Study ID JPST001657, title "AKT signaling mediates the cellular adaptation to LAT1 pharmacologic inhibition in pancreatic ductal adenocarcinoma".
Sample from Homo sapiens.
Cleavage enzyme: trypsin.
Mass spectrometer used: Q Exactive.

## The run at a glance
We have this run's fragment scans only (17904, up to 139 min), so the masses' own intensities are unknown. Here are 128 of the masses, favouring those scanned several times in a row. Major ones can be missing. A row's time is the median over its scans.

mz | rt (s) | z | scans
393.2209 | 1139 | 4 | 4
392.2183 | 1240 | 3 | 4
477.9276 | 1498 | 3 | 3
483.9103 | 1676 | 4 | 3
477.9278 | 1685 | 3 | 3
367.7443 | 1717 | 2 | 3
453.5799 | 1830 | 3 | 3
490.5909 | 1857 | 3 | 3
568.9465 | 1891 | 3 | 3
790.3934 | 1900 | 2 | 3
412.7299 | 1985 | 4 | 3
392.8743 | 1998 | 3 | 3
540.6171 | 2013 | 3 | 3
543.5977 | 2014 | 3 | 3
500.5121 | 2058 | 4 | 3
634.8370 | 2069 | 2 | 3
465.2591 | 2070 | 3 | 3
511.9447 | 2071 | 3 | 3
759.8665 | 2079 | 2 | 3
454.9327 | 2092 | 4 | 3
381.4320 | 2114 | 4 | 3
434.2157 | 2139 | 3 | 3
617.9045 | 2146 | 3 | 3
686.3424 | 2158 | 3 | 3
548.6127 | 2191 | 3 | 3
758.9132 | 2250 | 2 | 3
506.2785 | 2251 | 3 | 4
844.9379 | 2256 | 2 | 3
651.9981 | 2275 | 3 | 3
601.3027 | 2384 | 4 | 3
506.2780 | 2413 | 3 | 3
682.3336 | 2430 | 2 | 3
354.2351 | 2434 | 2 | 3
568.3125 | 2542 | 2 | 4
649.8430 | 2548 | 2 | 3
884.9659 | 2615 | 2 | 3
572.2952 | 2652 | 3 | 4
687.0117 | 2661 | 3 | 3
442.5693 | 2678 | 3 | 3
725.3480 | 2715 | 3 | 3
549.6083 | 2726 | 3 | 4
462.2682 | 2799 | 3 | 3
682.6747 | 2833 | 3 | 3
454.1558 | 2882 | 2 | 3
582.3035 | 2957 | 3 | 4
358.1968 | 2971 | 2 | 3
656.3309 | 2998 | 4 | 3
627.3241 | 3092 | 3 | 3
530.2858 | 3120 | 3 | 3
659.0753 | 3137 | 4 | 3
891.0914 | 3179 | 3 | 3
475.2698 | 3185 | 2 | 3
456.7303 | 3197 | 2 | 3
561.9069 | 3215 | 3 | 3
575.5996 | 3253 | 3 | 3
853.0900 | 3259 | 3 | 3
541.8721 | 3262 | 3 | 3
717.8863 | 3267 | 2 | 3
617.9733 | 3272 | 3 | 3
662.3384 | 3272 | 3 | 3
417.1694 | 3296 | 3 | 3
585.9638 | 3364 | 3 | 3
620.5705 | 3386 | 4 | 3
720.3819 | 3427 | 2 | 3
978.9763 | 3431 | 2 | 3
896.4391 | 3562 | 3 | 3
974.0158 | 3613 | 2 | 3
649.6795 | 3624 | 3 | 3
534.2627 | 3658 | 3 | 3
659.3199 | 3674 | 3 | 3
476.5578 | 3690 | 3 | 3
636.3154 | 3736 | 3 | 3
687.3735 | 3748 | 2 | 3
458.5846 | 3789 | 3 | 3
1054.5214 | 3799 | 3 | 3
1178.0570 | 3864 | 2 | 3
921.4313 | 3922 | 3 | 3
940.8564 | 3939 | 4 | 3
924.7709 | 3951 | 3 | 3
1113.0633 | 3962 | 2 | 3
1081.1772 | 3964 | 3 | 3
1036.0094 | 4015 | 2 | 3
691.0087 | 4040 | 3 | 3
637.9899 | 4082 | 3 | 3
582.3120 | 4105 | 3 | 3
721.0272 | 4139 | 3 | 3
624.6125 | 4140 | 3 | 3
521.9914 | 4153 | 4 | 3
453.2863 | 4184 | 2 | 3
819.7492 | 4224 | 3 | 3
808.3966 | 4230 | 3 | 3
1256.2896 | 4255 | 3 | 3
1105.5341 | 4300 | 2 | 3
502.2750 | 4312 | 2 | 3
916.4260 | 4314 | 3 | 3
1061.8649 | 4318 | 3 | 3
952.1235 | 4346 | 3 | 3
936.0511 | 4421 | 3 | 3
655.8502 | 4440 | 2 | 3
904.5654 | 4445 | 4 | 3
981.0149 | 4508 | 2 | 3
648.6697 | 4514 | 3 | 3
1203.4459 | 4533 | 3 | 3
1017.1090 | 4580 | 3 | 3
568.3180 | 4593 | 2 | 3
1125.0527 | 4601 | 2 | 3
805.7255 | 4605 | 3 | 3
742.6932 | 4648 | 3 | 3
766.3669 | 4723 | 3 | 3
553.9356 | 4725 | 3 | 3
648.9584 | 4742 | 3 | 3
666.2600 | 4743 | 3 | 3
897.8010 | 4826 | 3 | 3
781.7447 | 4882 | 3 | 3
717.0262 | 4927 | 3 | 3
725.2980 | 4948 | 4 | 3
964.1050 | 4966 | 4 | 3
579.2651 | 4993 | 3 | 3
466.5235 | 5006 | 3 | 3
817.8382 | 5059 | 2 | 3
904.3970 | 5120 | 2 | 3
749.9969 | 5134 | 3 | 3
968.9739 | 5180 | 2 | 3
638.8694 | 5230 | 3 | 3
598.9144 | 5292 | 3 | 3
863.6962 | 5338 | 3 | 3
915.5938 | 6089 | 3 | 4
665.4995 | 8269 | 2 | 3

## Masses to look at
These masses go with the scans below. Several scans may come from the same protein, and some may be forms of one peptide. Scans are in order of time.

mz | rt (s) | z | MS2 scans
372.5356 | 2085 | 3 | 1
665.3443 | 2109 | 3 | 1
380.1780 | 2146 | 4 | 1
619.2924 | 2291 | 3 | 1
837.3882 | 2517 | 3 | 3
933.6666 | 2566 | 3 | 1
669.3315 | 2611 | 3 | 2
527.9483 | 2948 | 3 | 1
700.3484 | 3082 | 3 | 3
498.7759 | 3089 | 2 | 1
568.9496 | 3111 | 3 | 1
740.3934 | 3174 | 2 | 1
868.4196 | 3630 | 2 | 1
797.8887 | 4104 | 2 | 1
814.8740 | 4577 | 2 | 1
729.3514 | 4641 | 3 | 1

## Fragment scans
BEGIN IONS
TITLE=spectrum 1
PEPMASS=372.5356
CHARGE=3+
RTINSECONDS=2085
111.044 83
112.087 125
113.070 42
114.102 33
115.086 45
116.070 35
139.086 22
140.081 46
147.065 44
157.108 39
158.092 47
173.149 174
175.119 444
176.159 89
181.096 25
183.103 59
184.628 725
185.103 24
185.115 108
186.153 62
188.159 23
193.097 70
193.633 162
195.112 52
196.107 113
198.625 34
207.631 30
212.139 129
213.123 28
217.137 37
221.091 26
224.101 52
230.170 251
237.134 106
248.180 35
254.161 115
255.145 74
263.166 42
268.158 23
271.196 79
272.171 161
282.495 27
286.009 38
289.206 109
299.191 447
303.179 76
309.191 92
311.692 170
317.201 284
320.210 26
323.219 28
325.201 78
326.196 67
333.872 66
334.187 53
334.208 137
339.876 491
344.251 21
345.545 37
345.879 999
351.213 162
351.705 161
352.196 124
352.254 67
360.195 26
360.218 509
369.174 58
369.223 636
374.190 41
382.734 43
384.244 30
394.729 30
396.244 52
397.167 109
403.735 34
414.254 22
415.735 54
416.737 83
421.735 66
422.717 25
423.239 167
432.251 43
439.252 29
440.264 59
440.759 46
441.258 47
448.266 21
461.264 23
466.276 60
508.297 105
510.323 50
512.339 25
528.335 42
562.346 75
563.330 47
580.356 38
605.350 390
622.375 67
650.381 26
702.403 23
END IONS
Suggested sequence: [TMT6plex]-S[Phospho]PPRPPR 0.99
Protein: Cyclin-dependent kinase 11B (CDK11B, P21127) (or a close relative)
What each peak is:
- 112.087: immonium R-NH3
- 157.108: y1-H2O
- 158.092: y1-NH3
- 175.119: y1
- 185.115: y3++
- 230.170: cleaved tag
- 254.161: y2-H2O
- 255.145: y2-NH3
- 263.166: y4++
- 272.171: y2
- 303.179: y5-NH3++
- 311.692: y5++
- 325.201: b4-H3PO4++
- 339.876: p-H3PO4+++
- 351.213: y3-H2O
- 351.705: y6-NH3++
- 352.196: y3-NH3
- 360.218: y6++
- 369.174: a1
- 369.223: y3
- 374.190: b4++
- 396.244: b2-H3PO4
- 397.167: b1
- 422.717: b5++
- 448.266: internal PPRP
- 508.297: y4-NH3
- 605.350: y5-NH3
- 622.375: y5
- 702.403: y6-NH3

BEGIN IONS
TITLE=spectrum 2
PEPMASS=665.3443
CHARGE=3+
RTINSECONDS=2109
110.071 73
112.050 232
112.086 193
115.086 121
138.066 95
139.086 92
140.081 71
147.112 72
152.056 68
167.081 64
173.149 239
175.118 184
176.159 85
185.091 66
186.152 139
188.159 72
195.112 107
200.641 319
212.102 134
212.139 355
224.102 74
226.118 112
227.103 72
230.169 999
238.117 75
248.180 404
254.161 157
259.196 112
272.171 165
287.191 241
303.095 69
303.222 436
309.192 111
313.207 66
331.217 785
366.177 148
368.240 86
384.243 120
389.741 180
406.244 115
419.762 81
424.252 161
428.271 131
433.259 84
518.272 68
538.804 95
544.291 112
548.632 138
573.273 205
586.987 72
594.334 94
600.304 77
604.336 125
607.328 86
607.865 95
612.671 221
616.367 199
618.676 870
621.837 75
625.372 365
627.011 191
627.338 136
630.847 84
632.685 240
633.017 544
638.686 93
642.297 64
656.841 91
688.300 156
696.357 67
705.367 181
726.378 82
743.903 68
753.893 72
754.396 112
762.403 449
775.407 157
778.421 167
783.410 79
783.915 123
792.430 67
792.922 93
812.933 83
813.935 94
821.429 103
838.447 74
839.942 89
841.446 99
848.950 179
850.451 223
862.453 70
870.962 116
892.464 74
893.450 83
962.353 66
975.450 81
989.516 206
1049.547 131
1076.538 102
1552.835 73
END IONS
Suggested sequence: [TMT6plex]-TPPPRS[Phospho]PNPSPERPR 0.98
Protein: Centrosomal protein of 89 kDa (CEP89, Q96ST8)
What each peak is:
- 112.086: immonium R-NH3
- 175.118: y1
- 230.169: cleaved tag
- 254.161: y2-H2O
- 272.171: y2
- 303.222: a1
- 331.217: b1
- 389.741: b5++
- 424.252: b6-H3PO4++
- 428.271: b2
- 621.837: b10-H3PO4++
- 632.685: p-H3PO4+++
- 783.410: y14-H3PO4++
- 783.915: y14-H3PO4++ 13C
- 812.933: b13-H3PO4++
- 821.429: y7-NH3
- 838.447: y7
- 1049.547: y9

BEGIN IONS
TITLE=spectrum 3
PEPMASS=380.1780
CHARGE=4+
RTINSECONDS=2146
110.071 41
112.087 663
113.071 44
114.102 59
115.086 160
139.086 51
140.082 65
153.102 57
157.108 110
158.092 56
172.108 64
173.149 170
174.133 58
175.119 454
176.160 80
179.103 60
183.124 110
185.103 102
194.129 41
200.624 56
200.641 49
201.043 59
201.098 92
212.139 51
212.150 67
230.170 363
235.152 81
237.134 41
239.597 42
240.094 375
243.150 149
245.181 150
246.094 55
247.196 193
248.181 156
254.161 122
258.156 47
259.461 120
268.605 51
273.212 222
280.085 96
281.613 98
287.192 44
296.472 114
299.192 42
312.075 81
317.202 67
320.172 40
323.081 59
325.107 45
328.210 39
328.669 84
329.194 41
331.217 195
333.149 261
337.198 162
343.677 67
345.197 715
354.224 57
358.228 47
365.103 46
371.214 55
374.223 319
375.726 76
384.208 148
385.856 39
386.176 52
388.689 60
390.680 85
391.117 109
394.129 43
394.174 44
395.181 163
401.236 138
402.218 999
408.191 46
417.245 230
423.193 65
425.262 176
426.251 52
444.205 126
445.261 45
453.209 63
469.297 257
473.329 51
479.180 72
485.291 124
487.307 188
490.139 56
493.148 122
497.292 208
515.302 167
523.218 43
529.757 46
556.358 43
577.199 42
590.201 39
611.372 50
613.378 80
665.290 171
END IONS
Suggested sequence: no confident match

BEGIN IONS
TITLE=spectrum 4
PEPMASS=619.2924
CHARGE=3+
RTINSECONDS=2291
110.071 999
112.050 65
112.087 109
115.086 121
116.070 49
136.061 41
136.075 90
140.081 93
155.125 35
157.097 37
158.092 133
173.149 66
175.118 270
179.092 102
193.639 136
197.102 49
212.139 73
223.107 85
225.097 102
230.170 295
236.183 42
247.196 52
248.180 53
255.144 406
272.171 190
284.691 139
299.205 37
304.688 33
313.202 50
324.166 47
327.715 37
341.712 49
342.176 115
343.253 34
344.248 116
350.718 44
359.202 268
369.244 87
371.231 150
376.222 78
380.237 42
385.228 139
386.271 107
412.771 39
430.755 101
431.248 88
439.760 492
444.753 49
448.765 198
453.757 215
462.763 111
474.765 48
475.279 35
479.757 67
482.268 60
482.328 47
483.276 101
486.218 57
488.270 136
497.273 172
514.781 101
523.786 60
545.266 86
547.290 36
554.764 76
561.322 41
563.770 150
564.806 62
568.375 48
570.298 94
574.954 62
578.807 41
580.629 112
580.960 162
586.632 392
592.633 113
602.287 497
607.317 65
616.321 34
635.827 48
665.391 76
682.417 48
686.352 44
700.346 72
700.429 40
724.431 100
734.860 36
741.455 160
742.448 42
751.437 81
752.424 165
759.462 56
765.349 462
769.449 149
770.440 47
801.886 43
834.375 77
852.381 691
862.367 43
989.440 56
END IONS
Suggested sequence: [TMT6plex]-RLS[Phospho]GGSHSYGGESPR 0.95
Protein: Rap guanine nucleotide exchange factor 1 (RAPGEF1, Q13905)
What each peak is:
- 110.071: immonium H
- 112.087: immonium R-NH3
- 136.075: immonium Y
- 158.092: y1-NH3
- 175.118: y1
- 193.639: b1++
- 197.102: internal SH-CO
- 225.097: internal SH
- 230.170: cleaved tag
- 255.144: y2-NH3
- 272.171: y2
- 284.691: b3-H3PO4++
- 313.202: b4-H3PO4++
- 341.712: b5-H3PO4++
- 342.176: y3-NH3
- 359.202: y3
- 385.228: b6-H3PO4++
- 386.271: b1
- 453.757: b7-H3PO4++
- 482.328: b2-NH3
- 486.218: y9-H2O++
- 497.273: b8-H3PO4++
- 545.266: y5
- 568.375: b3-H3PO4
- 578.807: b9-H3PO4++
- 586.632: p-H3PO4+++
- 602.287: y6
- 607.317: b10-H3PO4++
- 635.827: b11-H3PO4++
- 682.417: b5-H3PO4
- 700.346: b12-H3PO4++
- 765.349: y7
- 769.449: b6-H3PO4
- 834.375: y8-H2O
- 852.381: y8
- 989.440: y9

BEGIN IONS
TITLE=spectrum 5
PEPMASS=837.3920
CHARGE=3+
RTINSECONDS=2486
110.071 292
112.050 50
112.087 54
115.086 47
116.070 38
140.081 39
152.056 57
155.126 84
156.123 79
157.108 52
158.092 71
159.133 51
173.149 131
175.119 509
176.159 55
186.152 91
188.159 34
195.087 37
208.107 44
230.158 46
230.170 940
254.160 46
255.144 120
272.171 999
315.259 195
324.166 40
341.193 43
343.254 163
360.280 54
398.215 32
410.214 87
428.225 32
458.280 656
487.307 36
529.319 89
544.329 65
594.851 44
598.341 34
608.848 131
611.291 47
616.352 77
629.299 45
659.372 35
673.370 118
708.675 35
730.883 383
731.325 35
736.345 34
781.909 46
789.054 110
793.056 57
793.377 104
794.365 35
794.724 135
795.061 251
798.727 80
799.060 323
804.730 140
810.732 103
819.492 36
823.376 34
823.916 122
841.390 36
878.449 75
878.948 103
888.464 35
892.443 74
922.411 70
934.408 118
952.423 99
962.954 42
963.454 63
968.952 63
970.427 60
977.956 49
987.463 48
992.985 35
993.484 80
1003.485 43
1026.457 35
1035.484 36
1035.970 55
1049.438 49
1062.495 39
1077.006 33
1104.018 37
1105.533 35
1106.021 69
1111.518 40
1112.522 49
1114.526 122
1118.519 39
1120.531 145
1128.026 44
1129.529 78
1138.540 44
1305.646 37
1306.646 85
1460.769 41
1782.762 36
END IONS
Suggested sequence: [TMT6plex]-IDASK[TMT6plex]NEEDEGHSNSS[Phospho]PR 0.95
Protein: Heterogeneous nuclear ribonucleoprotein D0 (HNRNPD, Q14103)
What each peak is:
- 110.071: immonium H
- 112.087: immonium R-NH3
- 157.108: y1-H2O
- 158.092: y1-NH3
- 175.119: y1
- 195.087: internal GH
- 230.170: cleaved tag
- 254.160: y2-H2O
- 255.144: y2-NH3
- 272.171: y2
- 315.259: a1
- 341.193: y3-H3PO4
- 343.254: b1
- 428.225: y4-H3PO4
- 458.280: b2
- 487.307: b5++
- 529.319: b3
- 544.329: b6++
- 598.341: b4-H2O
- 608.848: b7++
- 616.352: b4
- 629.299: y6-H3PO4
- 673.370: b8++
- 730.883: b9++
- 804.730: p-H3PO4+++
- 823.376: y8-H3PO4
- 823.916: b11++
- 892.443: b12++
- 952.423: y9-H3PO4
- 977.956: y16-H3PO4++
- 992.985: b14++
- 993.484: b14++ 13C
- 1460.769: b9

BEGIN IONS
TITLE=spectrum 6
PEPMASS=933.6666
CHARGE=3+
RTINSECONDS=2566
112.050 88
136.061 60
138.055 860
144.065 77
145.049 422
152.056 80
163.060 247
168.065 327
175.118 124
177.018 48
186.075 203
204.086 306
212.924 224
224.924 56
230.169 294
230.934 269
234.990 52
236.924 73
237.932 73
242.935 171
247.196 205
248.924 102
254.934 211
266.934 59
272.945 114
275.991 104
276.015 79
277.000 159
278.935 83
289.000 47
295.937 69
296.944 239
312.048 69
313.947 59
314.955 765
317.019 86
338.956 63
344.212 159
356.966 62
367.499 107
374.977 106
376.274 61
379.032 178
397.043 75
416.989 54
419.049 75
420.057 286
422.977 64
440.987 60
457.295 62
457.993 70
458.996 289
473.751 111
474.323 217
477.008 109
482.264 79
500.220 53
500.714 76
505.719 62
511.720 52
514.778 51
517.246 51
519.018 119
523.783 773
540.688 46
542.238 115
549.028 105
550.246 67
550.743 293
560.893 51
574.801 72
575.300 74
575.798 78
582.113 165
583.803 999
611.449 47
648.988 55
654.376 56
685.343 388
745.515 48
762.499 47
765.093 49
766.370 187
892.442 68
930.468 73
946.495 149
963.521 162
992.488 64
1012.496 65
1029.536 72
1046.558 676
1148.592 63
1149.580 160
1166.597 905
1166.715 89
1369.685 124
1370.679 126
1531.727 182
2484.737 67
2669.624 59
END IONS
Suggested sequence: no peptide assigned

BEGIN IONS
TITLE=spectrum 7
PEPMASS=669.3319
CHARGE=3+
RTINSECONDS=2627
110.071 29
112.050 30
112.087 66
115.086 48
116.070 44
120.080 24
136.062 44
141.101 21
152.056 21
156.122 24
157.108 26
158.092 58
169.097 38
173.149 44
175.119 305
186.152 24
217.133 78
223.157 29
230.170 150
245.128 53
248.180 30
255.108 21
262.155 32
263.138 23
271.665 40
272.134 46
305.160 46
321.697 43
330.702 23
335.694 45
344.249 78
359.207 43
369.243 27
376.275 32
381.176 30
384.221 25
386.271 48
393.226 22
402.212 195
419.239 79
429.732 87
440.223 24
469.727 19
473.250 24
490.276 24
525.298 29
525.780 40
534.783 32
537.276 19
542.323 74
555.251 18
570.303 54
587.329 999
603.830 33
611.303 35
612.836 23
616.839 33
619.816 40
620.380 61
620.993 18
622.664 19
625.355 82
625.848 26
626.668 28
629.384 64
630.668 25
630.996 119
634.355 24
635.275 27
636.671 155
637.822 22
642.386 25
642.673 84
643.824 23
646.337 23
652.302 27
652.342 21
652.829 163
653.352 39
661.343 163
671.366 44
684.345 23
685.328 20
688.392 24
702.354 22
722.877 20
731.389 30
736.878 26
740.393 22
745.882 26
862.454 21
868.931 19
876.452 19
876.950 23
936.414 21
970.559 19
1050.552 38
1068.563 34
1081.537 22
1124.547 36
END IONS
Suggested sequence: [TMT6plex]-RSS[Phospho]QPPADRDPAPFR 0.65 / [TMT6plex]-RS[Phospho]SQPPADRDPAPFR 0.35
Protein: Cleavage and polyadenylation specificity factor subunit 1 (CPSF1, Q10570)
What each peak is for the first candidate:
- 112.087: immonium R-NH3
- 120.080: immonium F
- 141.101: internal PA-CO
- 157.108: y1-H2O
- 158.092: y1-NH3
- 169.097: internal PA
- 175.119: y1
- 217.133: internal PF-CO
- 230.170: cleaved tag
- 245.128: internal PF
- 271.665: b3-H3PO4++
- 272.134: internal DR
- 305.160: y2-NH3
- 335.694: b4-H3PO4++
- 381.176: internal PPAD
- 384.221: b5-H3PO4++
- 386.271: b1
- 402.212: y3-NH3
- 419.239: y3
- 429.732: y7++
- 440.223: internal PADR
- 473.250: y4-NH3
- 490.276: y4
- 525.780: b8-H3PO4++
- 537.276: internal PPADR
- 542.323: b3-H3PO4
- 555.251: internal PADRD
- 570.303: y5-NH3
- 587.329: y5
- 603.830: b9-H3PO4++
- 611.303: y11-NH3++
- 619.816: y11++
- 636.671: p-H3PO4+++
- 652.302: internal PPADRD
- 661.343: b10-H3PO4++
- 684.345: y6-H2O
- 685.328: y6-NH3
- 702.354: y6
- 1050.552: b8-H3PO4
- 1124.547: y10-NH3

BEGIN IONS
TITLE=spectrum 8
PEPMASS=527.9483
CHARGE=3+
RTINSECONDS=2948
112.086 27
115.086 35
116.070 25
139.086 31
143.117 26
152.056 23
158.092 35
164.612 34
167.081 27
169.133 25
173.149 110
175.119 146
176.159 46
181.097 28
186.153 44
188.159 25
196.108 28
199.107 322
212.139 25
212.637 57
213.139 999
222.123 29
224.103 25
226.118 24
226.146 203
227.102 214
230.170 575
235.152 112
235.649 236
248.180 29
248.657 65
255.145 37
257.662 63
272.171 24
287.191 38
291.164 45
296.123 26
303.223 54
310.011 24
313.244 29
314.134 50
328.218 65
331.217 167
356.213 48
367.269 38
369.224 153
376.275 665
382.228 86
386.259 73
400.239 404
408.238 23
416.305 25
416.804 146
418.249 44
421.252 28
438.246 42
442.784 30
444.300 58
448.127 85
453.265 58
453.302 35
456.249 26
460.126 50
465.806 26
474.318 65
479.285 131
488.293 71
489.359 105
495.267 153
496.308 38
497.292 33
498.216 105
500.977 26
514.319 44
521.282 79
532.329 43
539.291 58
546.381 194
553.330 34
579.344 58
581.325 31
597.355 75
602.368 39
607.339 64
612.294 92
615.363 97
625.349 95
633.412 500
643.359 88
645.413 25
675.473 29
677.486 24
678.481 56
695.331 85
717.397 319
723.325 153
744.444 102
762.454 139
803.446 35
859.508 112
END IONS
Suggested sequence: [TMT6plex]-TS[Phospho]PQPESGIK[TMT6plex] 0.99
Protein: RILP-like protein 1 (RILPL1, Q5EBL4)
What each peak is:
- 230.170: cleaved tag
- 296.123: internal PES-H2O
- 303.223: a1
- 314.134: internal PES
- 331.217: b1
- 376.275: y1
- 400.239: b2-H3PO4
- 421.252: y6-H2O++
- 489.359: y2
- 497.292: b3-H3PO4
- 498.216: b2
- 546.381: y3
- 625.349: b4-H3PO4
- 633.412: y4
- 695.331: a4
- 723.325: b4
- 744.444: y5-H2O
- 762.454: y5
- 859.508: y6

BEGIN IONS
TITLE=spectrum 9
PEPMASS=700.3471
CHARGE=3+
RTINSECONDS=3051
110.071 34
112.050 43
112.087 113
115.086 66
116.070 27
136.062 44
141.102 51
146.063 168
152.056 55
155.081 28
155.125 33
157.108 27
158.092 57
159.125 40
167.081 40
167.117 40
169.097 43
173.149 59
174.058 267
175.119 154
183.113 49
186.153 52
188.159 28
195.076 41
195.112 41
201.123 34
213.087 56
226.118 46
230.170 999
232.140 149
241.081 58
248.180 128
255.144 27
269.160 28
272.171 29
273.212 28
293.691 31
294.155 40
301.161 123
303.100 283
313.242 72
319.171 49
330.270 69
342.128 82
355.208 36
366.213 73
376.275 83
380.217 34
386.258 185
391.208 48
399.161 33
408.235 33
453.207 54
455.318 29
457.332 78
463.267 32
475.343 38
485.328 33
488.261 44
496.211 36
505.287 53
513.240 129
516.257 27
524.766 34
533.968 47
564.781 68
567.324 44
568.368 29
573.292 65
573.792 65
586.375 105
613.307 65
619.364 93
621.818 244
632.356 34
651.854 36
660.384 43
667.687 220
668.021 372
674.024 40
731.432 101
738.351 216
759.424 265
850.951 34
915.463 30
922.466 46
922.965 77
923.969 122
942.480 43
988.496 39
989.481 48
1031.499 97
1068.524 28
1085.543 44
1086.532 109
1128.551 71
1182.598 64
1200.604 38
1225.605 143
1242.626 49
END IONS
Suggested sequence: [Acetyl]-MEVK[TMT6plex]PPPGRPQPDS[Phospho]GR 0.99
Protein: Heterogeneous nuclear ribonucleoprotein A3 (HNRNPA3, P51991)
What each peak is:
- 112.087: immonium R-NH3
- 146.063: a1
- 157.108: y1-H2O
- 158.092: y1-NH3
- 174.058: b1
- 175.119: y1
- 230.170: cleaved tag
- 232.140: y2
- 301.161: y3-H3PO4
- 303.100: b2
- 380.217: b4++
- 408.235: internal PPGR
- 505.287: internal PPPGR
- 513.240: y5-H3PO4
- 524.766: y10-H3PO4++
- 568.368: internal EVK[TMT6plex]-H2O
- 573.292: y11-H3PO4++
- 573.792: y11-H3PO4++ 13C
- 586.375: internal EVK[TMT6plex]
- 621.818: y12-H3PO4++
- 632.356: b9++
- 667.687: p-H3PO4+++
- 668.021: p-H3PO4+++ 13C
- 731.432: a4
- 738.351: y7-H3PO4
- 759.424: b4
- 850.951: b13++
- 1242.626: y12-H3PO4

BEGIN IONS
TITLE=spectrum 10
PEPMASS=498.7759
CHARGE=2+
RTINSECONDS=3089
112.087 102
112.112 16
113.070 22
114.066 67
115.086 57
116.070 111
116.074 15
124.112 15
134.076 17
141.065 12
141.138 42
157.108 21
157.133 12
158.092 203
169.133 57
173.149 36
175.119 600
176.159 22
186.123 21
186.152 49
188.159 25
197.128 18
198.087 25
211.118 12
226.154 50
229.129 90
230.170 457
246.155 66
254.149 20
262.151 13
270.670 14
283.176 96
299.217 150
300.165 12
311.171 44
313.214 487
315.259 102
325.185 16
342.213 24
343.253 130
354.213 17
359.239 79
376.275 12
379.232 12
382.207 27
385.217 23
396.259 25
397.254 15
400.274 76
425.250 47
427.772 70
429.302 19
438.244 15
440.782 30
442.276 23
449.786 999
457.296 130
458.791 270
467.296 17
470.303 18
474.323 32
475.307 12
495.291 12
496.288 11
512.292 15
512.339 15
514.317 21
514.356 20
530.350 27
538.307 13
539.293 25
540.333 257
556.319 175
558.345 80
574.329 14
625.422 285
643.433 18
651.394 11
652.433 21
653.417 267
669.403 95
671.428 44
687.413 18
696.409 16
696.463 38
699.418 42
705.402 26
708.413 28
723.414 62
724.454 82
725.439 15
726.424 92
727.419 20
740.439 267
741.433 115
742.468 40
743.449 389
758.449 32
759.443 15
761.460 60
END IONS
Suggested sequence: [TMT6plex]-LGGT[Phospho]LAR 0.99
Protein: Alpha-parvin (PARVA, Q9NVD7) (or a close relative)
What each peak is:
- 112.087: immonium R-NH3
- 157.108: y1-H2O
- 158.092: y1-NH3
- 175.119: y1
- 229.129: y2-NH3
- 230.170: cleaved tag
- 246.155: y2
- 315.259: a1
- 342.213: y3-NH3
- 343.253: b1
- 359.239: y3
- 400.274: b2
- 429.302: a3
- 442.276: y4-H3PO4
- 449.786: p-H3PO4++
- 457.296: b3
- 540.333: b4-H3PO4
- 556.319: y6-H3PO4
- 653.417: b5-H3PO4
- 724.454: b6-H3PO4

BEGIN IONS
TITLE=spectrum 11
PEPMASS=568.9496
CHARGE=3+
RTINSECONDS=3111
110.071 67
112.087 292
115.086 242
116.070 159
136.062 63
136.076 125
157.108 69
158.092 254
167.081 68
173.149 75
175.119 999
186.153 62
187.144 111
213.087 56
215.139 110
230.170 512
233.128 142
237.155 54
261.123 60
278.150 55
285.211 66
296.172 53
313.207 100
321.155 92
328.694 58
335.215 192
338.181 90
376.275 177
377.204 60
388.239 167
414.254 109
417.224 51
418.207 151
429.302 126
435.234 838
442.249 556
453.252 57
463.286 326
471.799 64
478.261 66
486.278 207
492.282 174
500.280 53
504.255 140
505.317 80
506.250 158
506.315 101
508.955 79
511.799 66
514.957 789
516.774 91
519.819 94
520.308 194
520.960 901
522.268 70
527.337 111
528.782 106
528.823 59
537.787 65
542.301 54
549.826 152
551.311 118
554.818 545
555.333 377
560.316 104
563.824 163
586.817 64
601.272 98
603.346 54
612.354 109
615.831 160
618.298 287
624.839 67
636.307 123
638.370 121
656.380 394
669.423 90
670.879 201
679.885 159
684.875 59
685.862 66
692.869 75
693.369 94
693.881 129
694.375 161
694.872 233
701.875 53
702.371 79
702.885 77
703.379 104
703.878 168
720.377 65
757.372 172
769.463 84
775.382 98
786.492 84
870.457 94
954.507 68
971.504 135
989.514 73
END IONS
Suggested sequence: [TMT6plex]-M[Oxidation]EIT[Phospho]IRNSPYR 0.95
Protein: Cyclin-dependent kinase 11B (CDK11B, P21127) (or a close relative)
What each peak is:
- 112.087: immonium R-NH3
- 136.076: immonium Y
- 157.108: y1-H2O
- 158.092: y1-NH3
- 175.119: y1
- 230.170: cleaved tag
- 321.155: y2-NH3
- 338.181: y2
- 377.204: b1
- 417.224: y3-H2O
- 418.207: y3-NH3
- 435.234: y3
- 442.249: b2-CH4SO
- 453.252: y7++
- 486.278: b6-H3PO4++
- 504.255: y4-H2O
- 506.250: b2
- 522.268: y4
- 551.311: y9-H3PO4++
- 555.333: b3-CH4SO
- 586.817: b8-H3PO4++
- 615.831: y10-H3PO4++
- 618.298: y5-H2O
- 636.307: y5
- 702.371: b4-H3PO4
- 775.382: y6-NH3

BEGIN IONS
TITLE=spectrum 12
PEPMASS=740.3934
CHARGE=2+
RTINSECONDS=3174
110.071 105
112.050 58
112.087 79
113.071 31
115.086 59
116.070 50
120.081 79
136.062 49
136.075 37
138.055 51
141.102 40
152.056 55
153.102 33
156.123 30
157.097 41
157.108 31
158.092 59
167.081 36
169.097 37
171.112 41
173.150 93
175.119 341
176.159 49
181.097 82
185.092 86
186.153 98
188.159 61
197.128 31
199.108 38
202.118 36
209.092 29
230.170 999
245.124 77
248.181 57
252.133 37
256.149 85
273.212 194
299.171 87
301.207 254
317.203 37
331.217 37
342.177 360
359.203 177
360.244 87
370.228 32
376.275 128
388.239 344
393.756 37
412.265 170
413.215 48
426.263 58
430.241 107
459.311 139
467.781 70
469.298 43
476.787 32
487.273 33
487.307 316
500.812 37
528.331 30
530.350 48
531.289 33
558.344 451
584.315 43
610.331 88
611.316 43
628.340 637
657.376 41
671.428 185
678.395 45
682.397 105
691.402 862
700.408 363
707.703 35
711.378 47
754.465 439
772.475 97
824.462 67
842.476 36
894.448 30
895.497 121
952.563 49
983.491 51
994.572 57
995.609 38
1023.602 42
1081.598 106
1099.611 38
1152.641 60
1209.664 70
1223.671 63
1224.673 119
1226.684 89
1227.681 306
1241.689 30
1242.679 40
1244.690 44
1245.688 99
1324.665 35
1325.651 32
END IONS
Suggested sequence: [TMT6plex]-ASVALT[Phospho]PTAPSR 0.99
Protein: Protein ITPRID2 (ITPRID2, P28290)
What each peak is:
- 112.087: immonium R-NH3
- 141.102: internal AP-CO
- 157.097: internal PS-CO
- 157.108: y1-H2O
- 158.092: y1-NH3
- 167.081: internal PS-H2O
- 169.097: internal AP
- 171.112: internal VA
- 175.119: y1
- 181.097: internal PT-H2O
- 185.092: internal PS
- 199.108: internal PT
- 230.170: cleaved tag
- 245.124: y2-NH3
- 273.212: a1
- 301.207: b1
- 342.177: y3-NH3
- 359.203: y3
- 360.244: a2
- 370.228: b2-H2O
- 388.239: b2
- 413.215: y4-NH3
- 430.241: y4
- 459.311: a3
- 469.298: b3-H2O
- 487.307: b3
- 530.350: a4
- 531.289: y5
- 558.344: b4
- 610.331: y6-H2O
- 611.316: y6-NH3
- 628.340: y6
- 671.428: b5
- 691.402: p-H3PO4++
- 711.378: y7-H3PO4
- 754.465: b6-H3PO4
- 824.462: y8-H3PO4
- 895.497: y9-H3PO4
- 952.563: b8-H3PO4
- 994.572: y10-H3PO4
- 1023.602: b9-H3PO4
- 1081.598: y11-H3PO4

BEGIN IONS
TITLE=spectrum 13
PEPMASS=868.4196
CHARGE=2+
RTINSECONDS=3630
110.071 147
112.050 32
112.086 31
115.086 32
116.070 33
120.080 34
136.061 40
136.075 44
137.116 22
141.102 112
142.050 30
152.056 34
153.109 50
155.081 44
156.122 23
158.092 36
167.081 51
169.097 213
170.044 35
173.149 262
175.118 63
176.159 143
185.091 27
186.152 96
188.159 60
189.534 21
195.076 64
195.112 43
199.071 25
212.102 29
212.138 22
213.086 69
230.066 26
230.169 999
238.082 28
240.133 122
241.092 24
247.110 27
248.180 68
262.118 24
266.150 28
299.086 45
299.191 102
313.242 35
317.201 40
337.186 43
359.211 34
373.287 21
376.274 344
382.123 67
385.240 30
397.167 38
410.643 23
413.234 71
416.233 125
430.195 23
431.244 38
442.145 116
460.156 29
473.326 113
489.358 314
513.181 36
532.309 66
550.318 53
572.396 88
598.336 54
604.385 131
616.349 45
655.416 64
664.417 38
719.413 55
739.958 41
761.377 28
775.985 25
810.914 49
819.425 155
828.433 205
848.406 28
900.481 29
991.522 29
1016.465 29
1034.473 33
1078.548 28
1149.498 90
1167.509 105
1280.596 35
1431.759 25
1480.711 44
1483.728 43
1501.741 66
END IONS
Suggested sequence: [TMT6plex]-S[Phospho]NFSNSADDIK[TMT6plex] 0.60 / [TMT6plex]-SNFS[Phospho]NSADDIK[TMT6plex] 0.40
Protein: Chromobox protein homolog 5 (CBX5, P45973)
What each peak is for the first candidate:
- 120.080: immonium F
- 230.169: cleaved tag
- 376.274: y1
- 397.167: b1
- 413.234: b2-H3PO4
- 489.358: y2
- 604.385: y3
- 719.413: y4
- 761.377: b5-H3PO4
- 819.425: p-H3PO4++
- 848.406: b6-H3PO4
- 991.522: y7
- 1034.473: b8-H3PO4
- 1078.548: y8
- 1149.498: b9-H3PO4

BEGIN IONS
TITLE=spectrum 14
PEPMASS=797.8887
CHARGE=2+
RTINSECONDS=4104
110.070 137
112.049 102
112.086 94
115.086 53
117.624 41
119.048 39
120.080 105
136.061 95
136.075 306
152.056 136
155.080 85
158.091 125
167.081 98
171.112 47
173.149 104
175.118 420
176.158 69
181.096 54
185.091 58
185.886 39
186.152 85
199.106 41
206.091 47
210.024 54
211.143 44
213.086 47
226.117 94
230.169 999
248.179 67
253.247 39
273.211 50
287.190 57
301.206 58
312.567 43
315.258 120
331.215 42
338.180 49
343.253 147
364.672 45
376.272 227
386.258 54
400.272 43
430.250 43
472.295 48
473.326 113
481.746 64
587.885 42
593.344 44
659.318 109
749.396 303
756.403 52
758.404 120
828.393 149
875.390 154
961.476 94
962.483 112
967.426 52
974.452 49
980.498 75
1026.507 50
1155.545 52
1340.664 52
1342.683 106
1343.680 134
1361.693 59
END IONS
Suggested sequence: [TMT6plex]-IEEGT[Phospho]YGVVYR 0.98
Protein: Cyclin-dependent kinase 11B (CDK11B, P21127) (or a close relative)
What each peak is:
- 112.086: immonium R-NH3
- 136.075: immonium Y
- 158.091: y1-NH3
- 175.118: y1
- 230.169: cleaved tag
- 315.258: a1
- 338.180: y2
- 343.253: b1
- 472.295: b2
- 593.344: y5
- 756.403: y6
- 961.476: b7-H3PO4
- 962.483: b7-H3PO4 13C

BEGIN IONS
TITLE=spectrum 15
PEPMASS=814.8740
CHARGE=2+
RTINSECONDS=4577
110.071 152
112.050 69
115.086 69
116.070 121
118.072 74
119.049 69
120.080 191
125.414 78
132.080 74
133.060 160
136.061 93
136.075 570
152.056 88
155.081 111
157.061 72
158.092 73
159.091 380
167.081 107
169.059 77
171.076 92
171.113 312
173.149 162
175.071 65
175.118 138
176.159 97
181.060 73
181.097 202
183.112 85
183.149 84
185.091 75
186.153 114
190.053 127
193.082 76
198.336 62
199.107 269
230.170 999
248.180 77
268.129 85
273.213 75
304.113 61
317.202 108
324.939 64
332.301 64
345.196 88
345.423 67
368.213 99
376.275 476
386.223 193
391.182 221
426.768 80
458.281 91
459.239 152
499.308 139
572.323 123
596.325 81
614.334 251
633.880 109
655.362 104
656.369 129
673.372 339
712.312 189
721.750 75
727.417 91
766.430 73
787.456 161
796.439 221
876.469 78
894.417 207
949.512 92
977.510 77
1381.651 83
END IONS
Suggested sequence: not identified

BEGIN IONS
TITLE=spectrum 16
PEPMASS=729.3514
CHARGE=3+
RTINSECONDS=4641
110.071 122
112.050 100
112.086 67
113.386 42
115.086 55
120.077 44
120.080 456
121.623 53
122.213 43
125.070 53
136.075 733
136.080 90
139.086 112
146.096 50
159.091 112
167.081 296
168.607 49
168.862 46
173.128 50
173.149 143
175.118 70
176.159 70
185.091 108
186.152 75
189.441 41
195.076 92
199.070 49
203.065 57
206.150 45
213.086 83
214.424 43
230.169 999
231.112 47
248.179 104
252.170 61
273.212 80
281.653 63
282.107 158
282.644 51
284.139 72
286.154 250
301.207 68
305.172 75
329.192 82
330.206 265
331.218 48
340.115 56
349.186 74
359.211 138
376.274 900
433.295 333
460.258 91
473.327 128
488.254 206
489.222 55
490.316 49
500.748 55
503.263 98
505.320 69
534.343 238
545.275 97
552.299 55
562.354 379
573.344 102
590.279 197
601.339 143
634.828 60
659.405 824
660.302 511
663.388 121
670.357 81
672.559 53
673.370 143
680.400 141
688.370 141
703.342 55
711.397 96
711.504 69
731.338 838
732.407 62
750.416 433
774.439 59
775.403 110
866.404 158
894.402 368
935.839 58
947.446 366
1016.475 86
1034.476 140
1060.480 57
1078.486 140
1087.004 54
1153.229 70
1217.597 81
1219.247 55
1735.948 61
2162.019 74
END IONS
Suggested sequence: [TMT6plex]-AEDDAYT[Phospho]TFISETGK[TMT6plex] 0.70 / [TMT6plex]-AEDDAYTT[Phospho]FISETGK[TMT6plex] 0.30
Protein: Nucleus accumbens-associated protein 1 (NACC1, Q96RE7)
What each peak is for the first candidate:
- 120.080: immonium F
- 136.075: immonium Y
- 230.169: cleaved tag
- 273.212: a1
- 301.207: b1
- 376.274: y1
- 433.295: y2
- 534.343: y3
- 545.275: b3
- 660.302: b4
- 663.388: y4
- 703.342: a5
- 731.338: b5
- 732.407: y5-H2O
- 750.416: y5
- 866.404: a6
- 894.402: b6
- 1078.486: b8-H3PO4

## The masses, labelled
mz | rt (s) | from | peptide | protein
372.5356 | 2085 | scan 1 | [TMT6plex]-S[Phospho]PPRPPR | CDK11B (or a close relative)
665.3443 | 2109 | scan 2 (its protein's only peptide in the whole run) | [TMT6plex]-TPPPRS[Phospho]PNPSPERPR | CEP89 (rests on one peptide)
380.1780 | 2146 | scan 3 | no label | -
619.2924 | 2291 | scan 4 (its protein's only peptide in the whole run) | [TMT6plex]-RLS[Phospho]GGSHSYGGESPR | RAPGEF1 (rests on one peptide)
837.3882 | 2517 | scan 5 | [TMT6plex]-IDASK[TMT6plex]NEEDEGHSNSS[Phospho]PR | HNRNPD
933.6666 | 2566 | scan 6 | no label | -
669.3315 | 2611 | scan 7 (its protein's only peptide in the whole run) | [TMT6plex]-RSS[Phospho]QPPADRDPAPFR (site uncertain) | CPSF1 (rests on one peptide)
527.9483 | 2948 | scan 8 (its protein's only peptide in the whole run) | [TMT6plex]-TS[Phospho]PQPESGIK[TMT6plex] | RILPL1 (rests on one peptide)
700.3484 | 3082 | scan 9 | [Acetyl]-MEVK[TMT6plex]PPPGRPQPDS[Phospho]GR | HNRNPA3
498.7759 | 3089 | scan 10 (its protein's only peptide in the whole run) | [TMT6plex]-LGGT[Phospho]LAR | PARVA (or a close relative) (rests on one peptide)
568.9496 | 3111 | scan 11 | [TMT6plex]-M[Oxidation]EIT[Phospho]IRNSPYR | CDK11B (or a close relative)
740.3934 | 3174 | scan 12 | [TMT6plex]-ASVALT[Phospho]PTAPSR | ITPRID2
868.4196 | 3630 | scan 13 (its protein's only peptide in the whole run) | [TMT6plex]-S[Phospho]NFSNSADDIK[TMT6plex] (site uncertain) | CBX5 (rests on one peptide)
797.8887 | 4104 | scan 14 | [TMT6plex]-IEEGT[Phospho]YGVVYR | CDK11B (or a close relative)
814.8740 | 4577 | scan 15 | no label | -
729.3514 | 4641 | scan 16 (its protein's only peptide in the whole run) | [TMT6plex]-AEDDAYT[Phospho]TFISETGK[TMT6plex] (site uncertain) | NACC1 (rests on one peptide)

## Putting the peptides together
- Scans 1, 11 and 14: 3 peptides of Cyclin-dependent kinase 11B (CDK11B, P21127). These scans cover residues 58-68, 234-240 and 444-454 of its 795 residues. Each could also come from a close relative.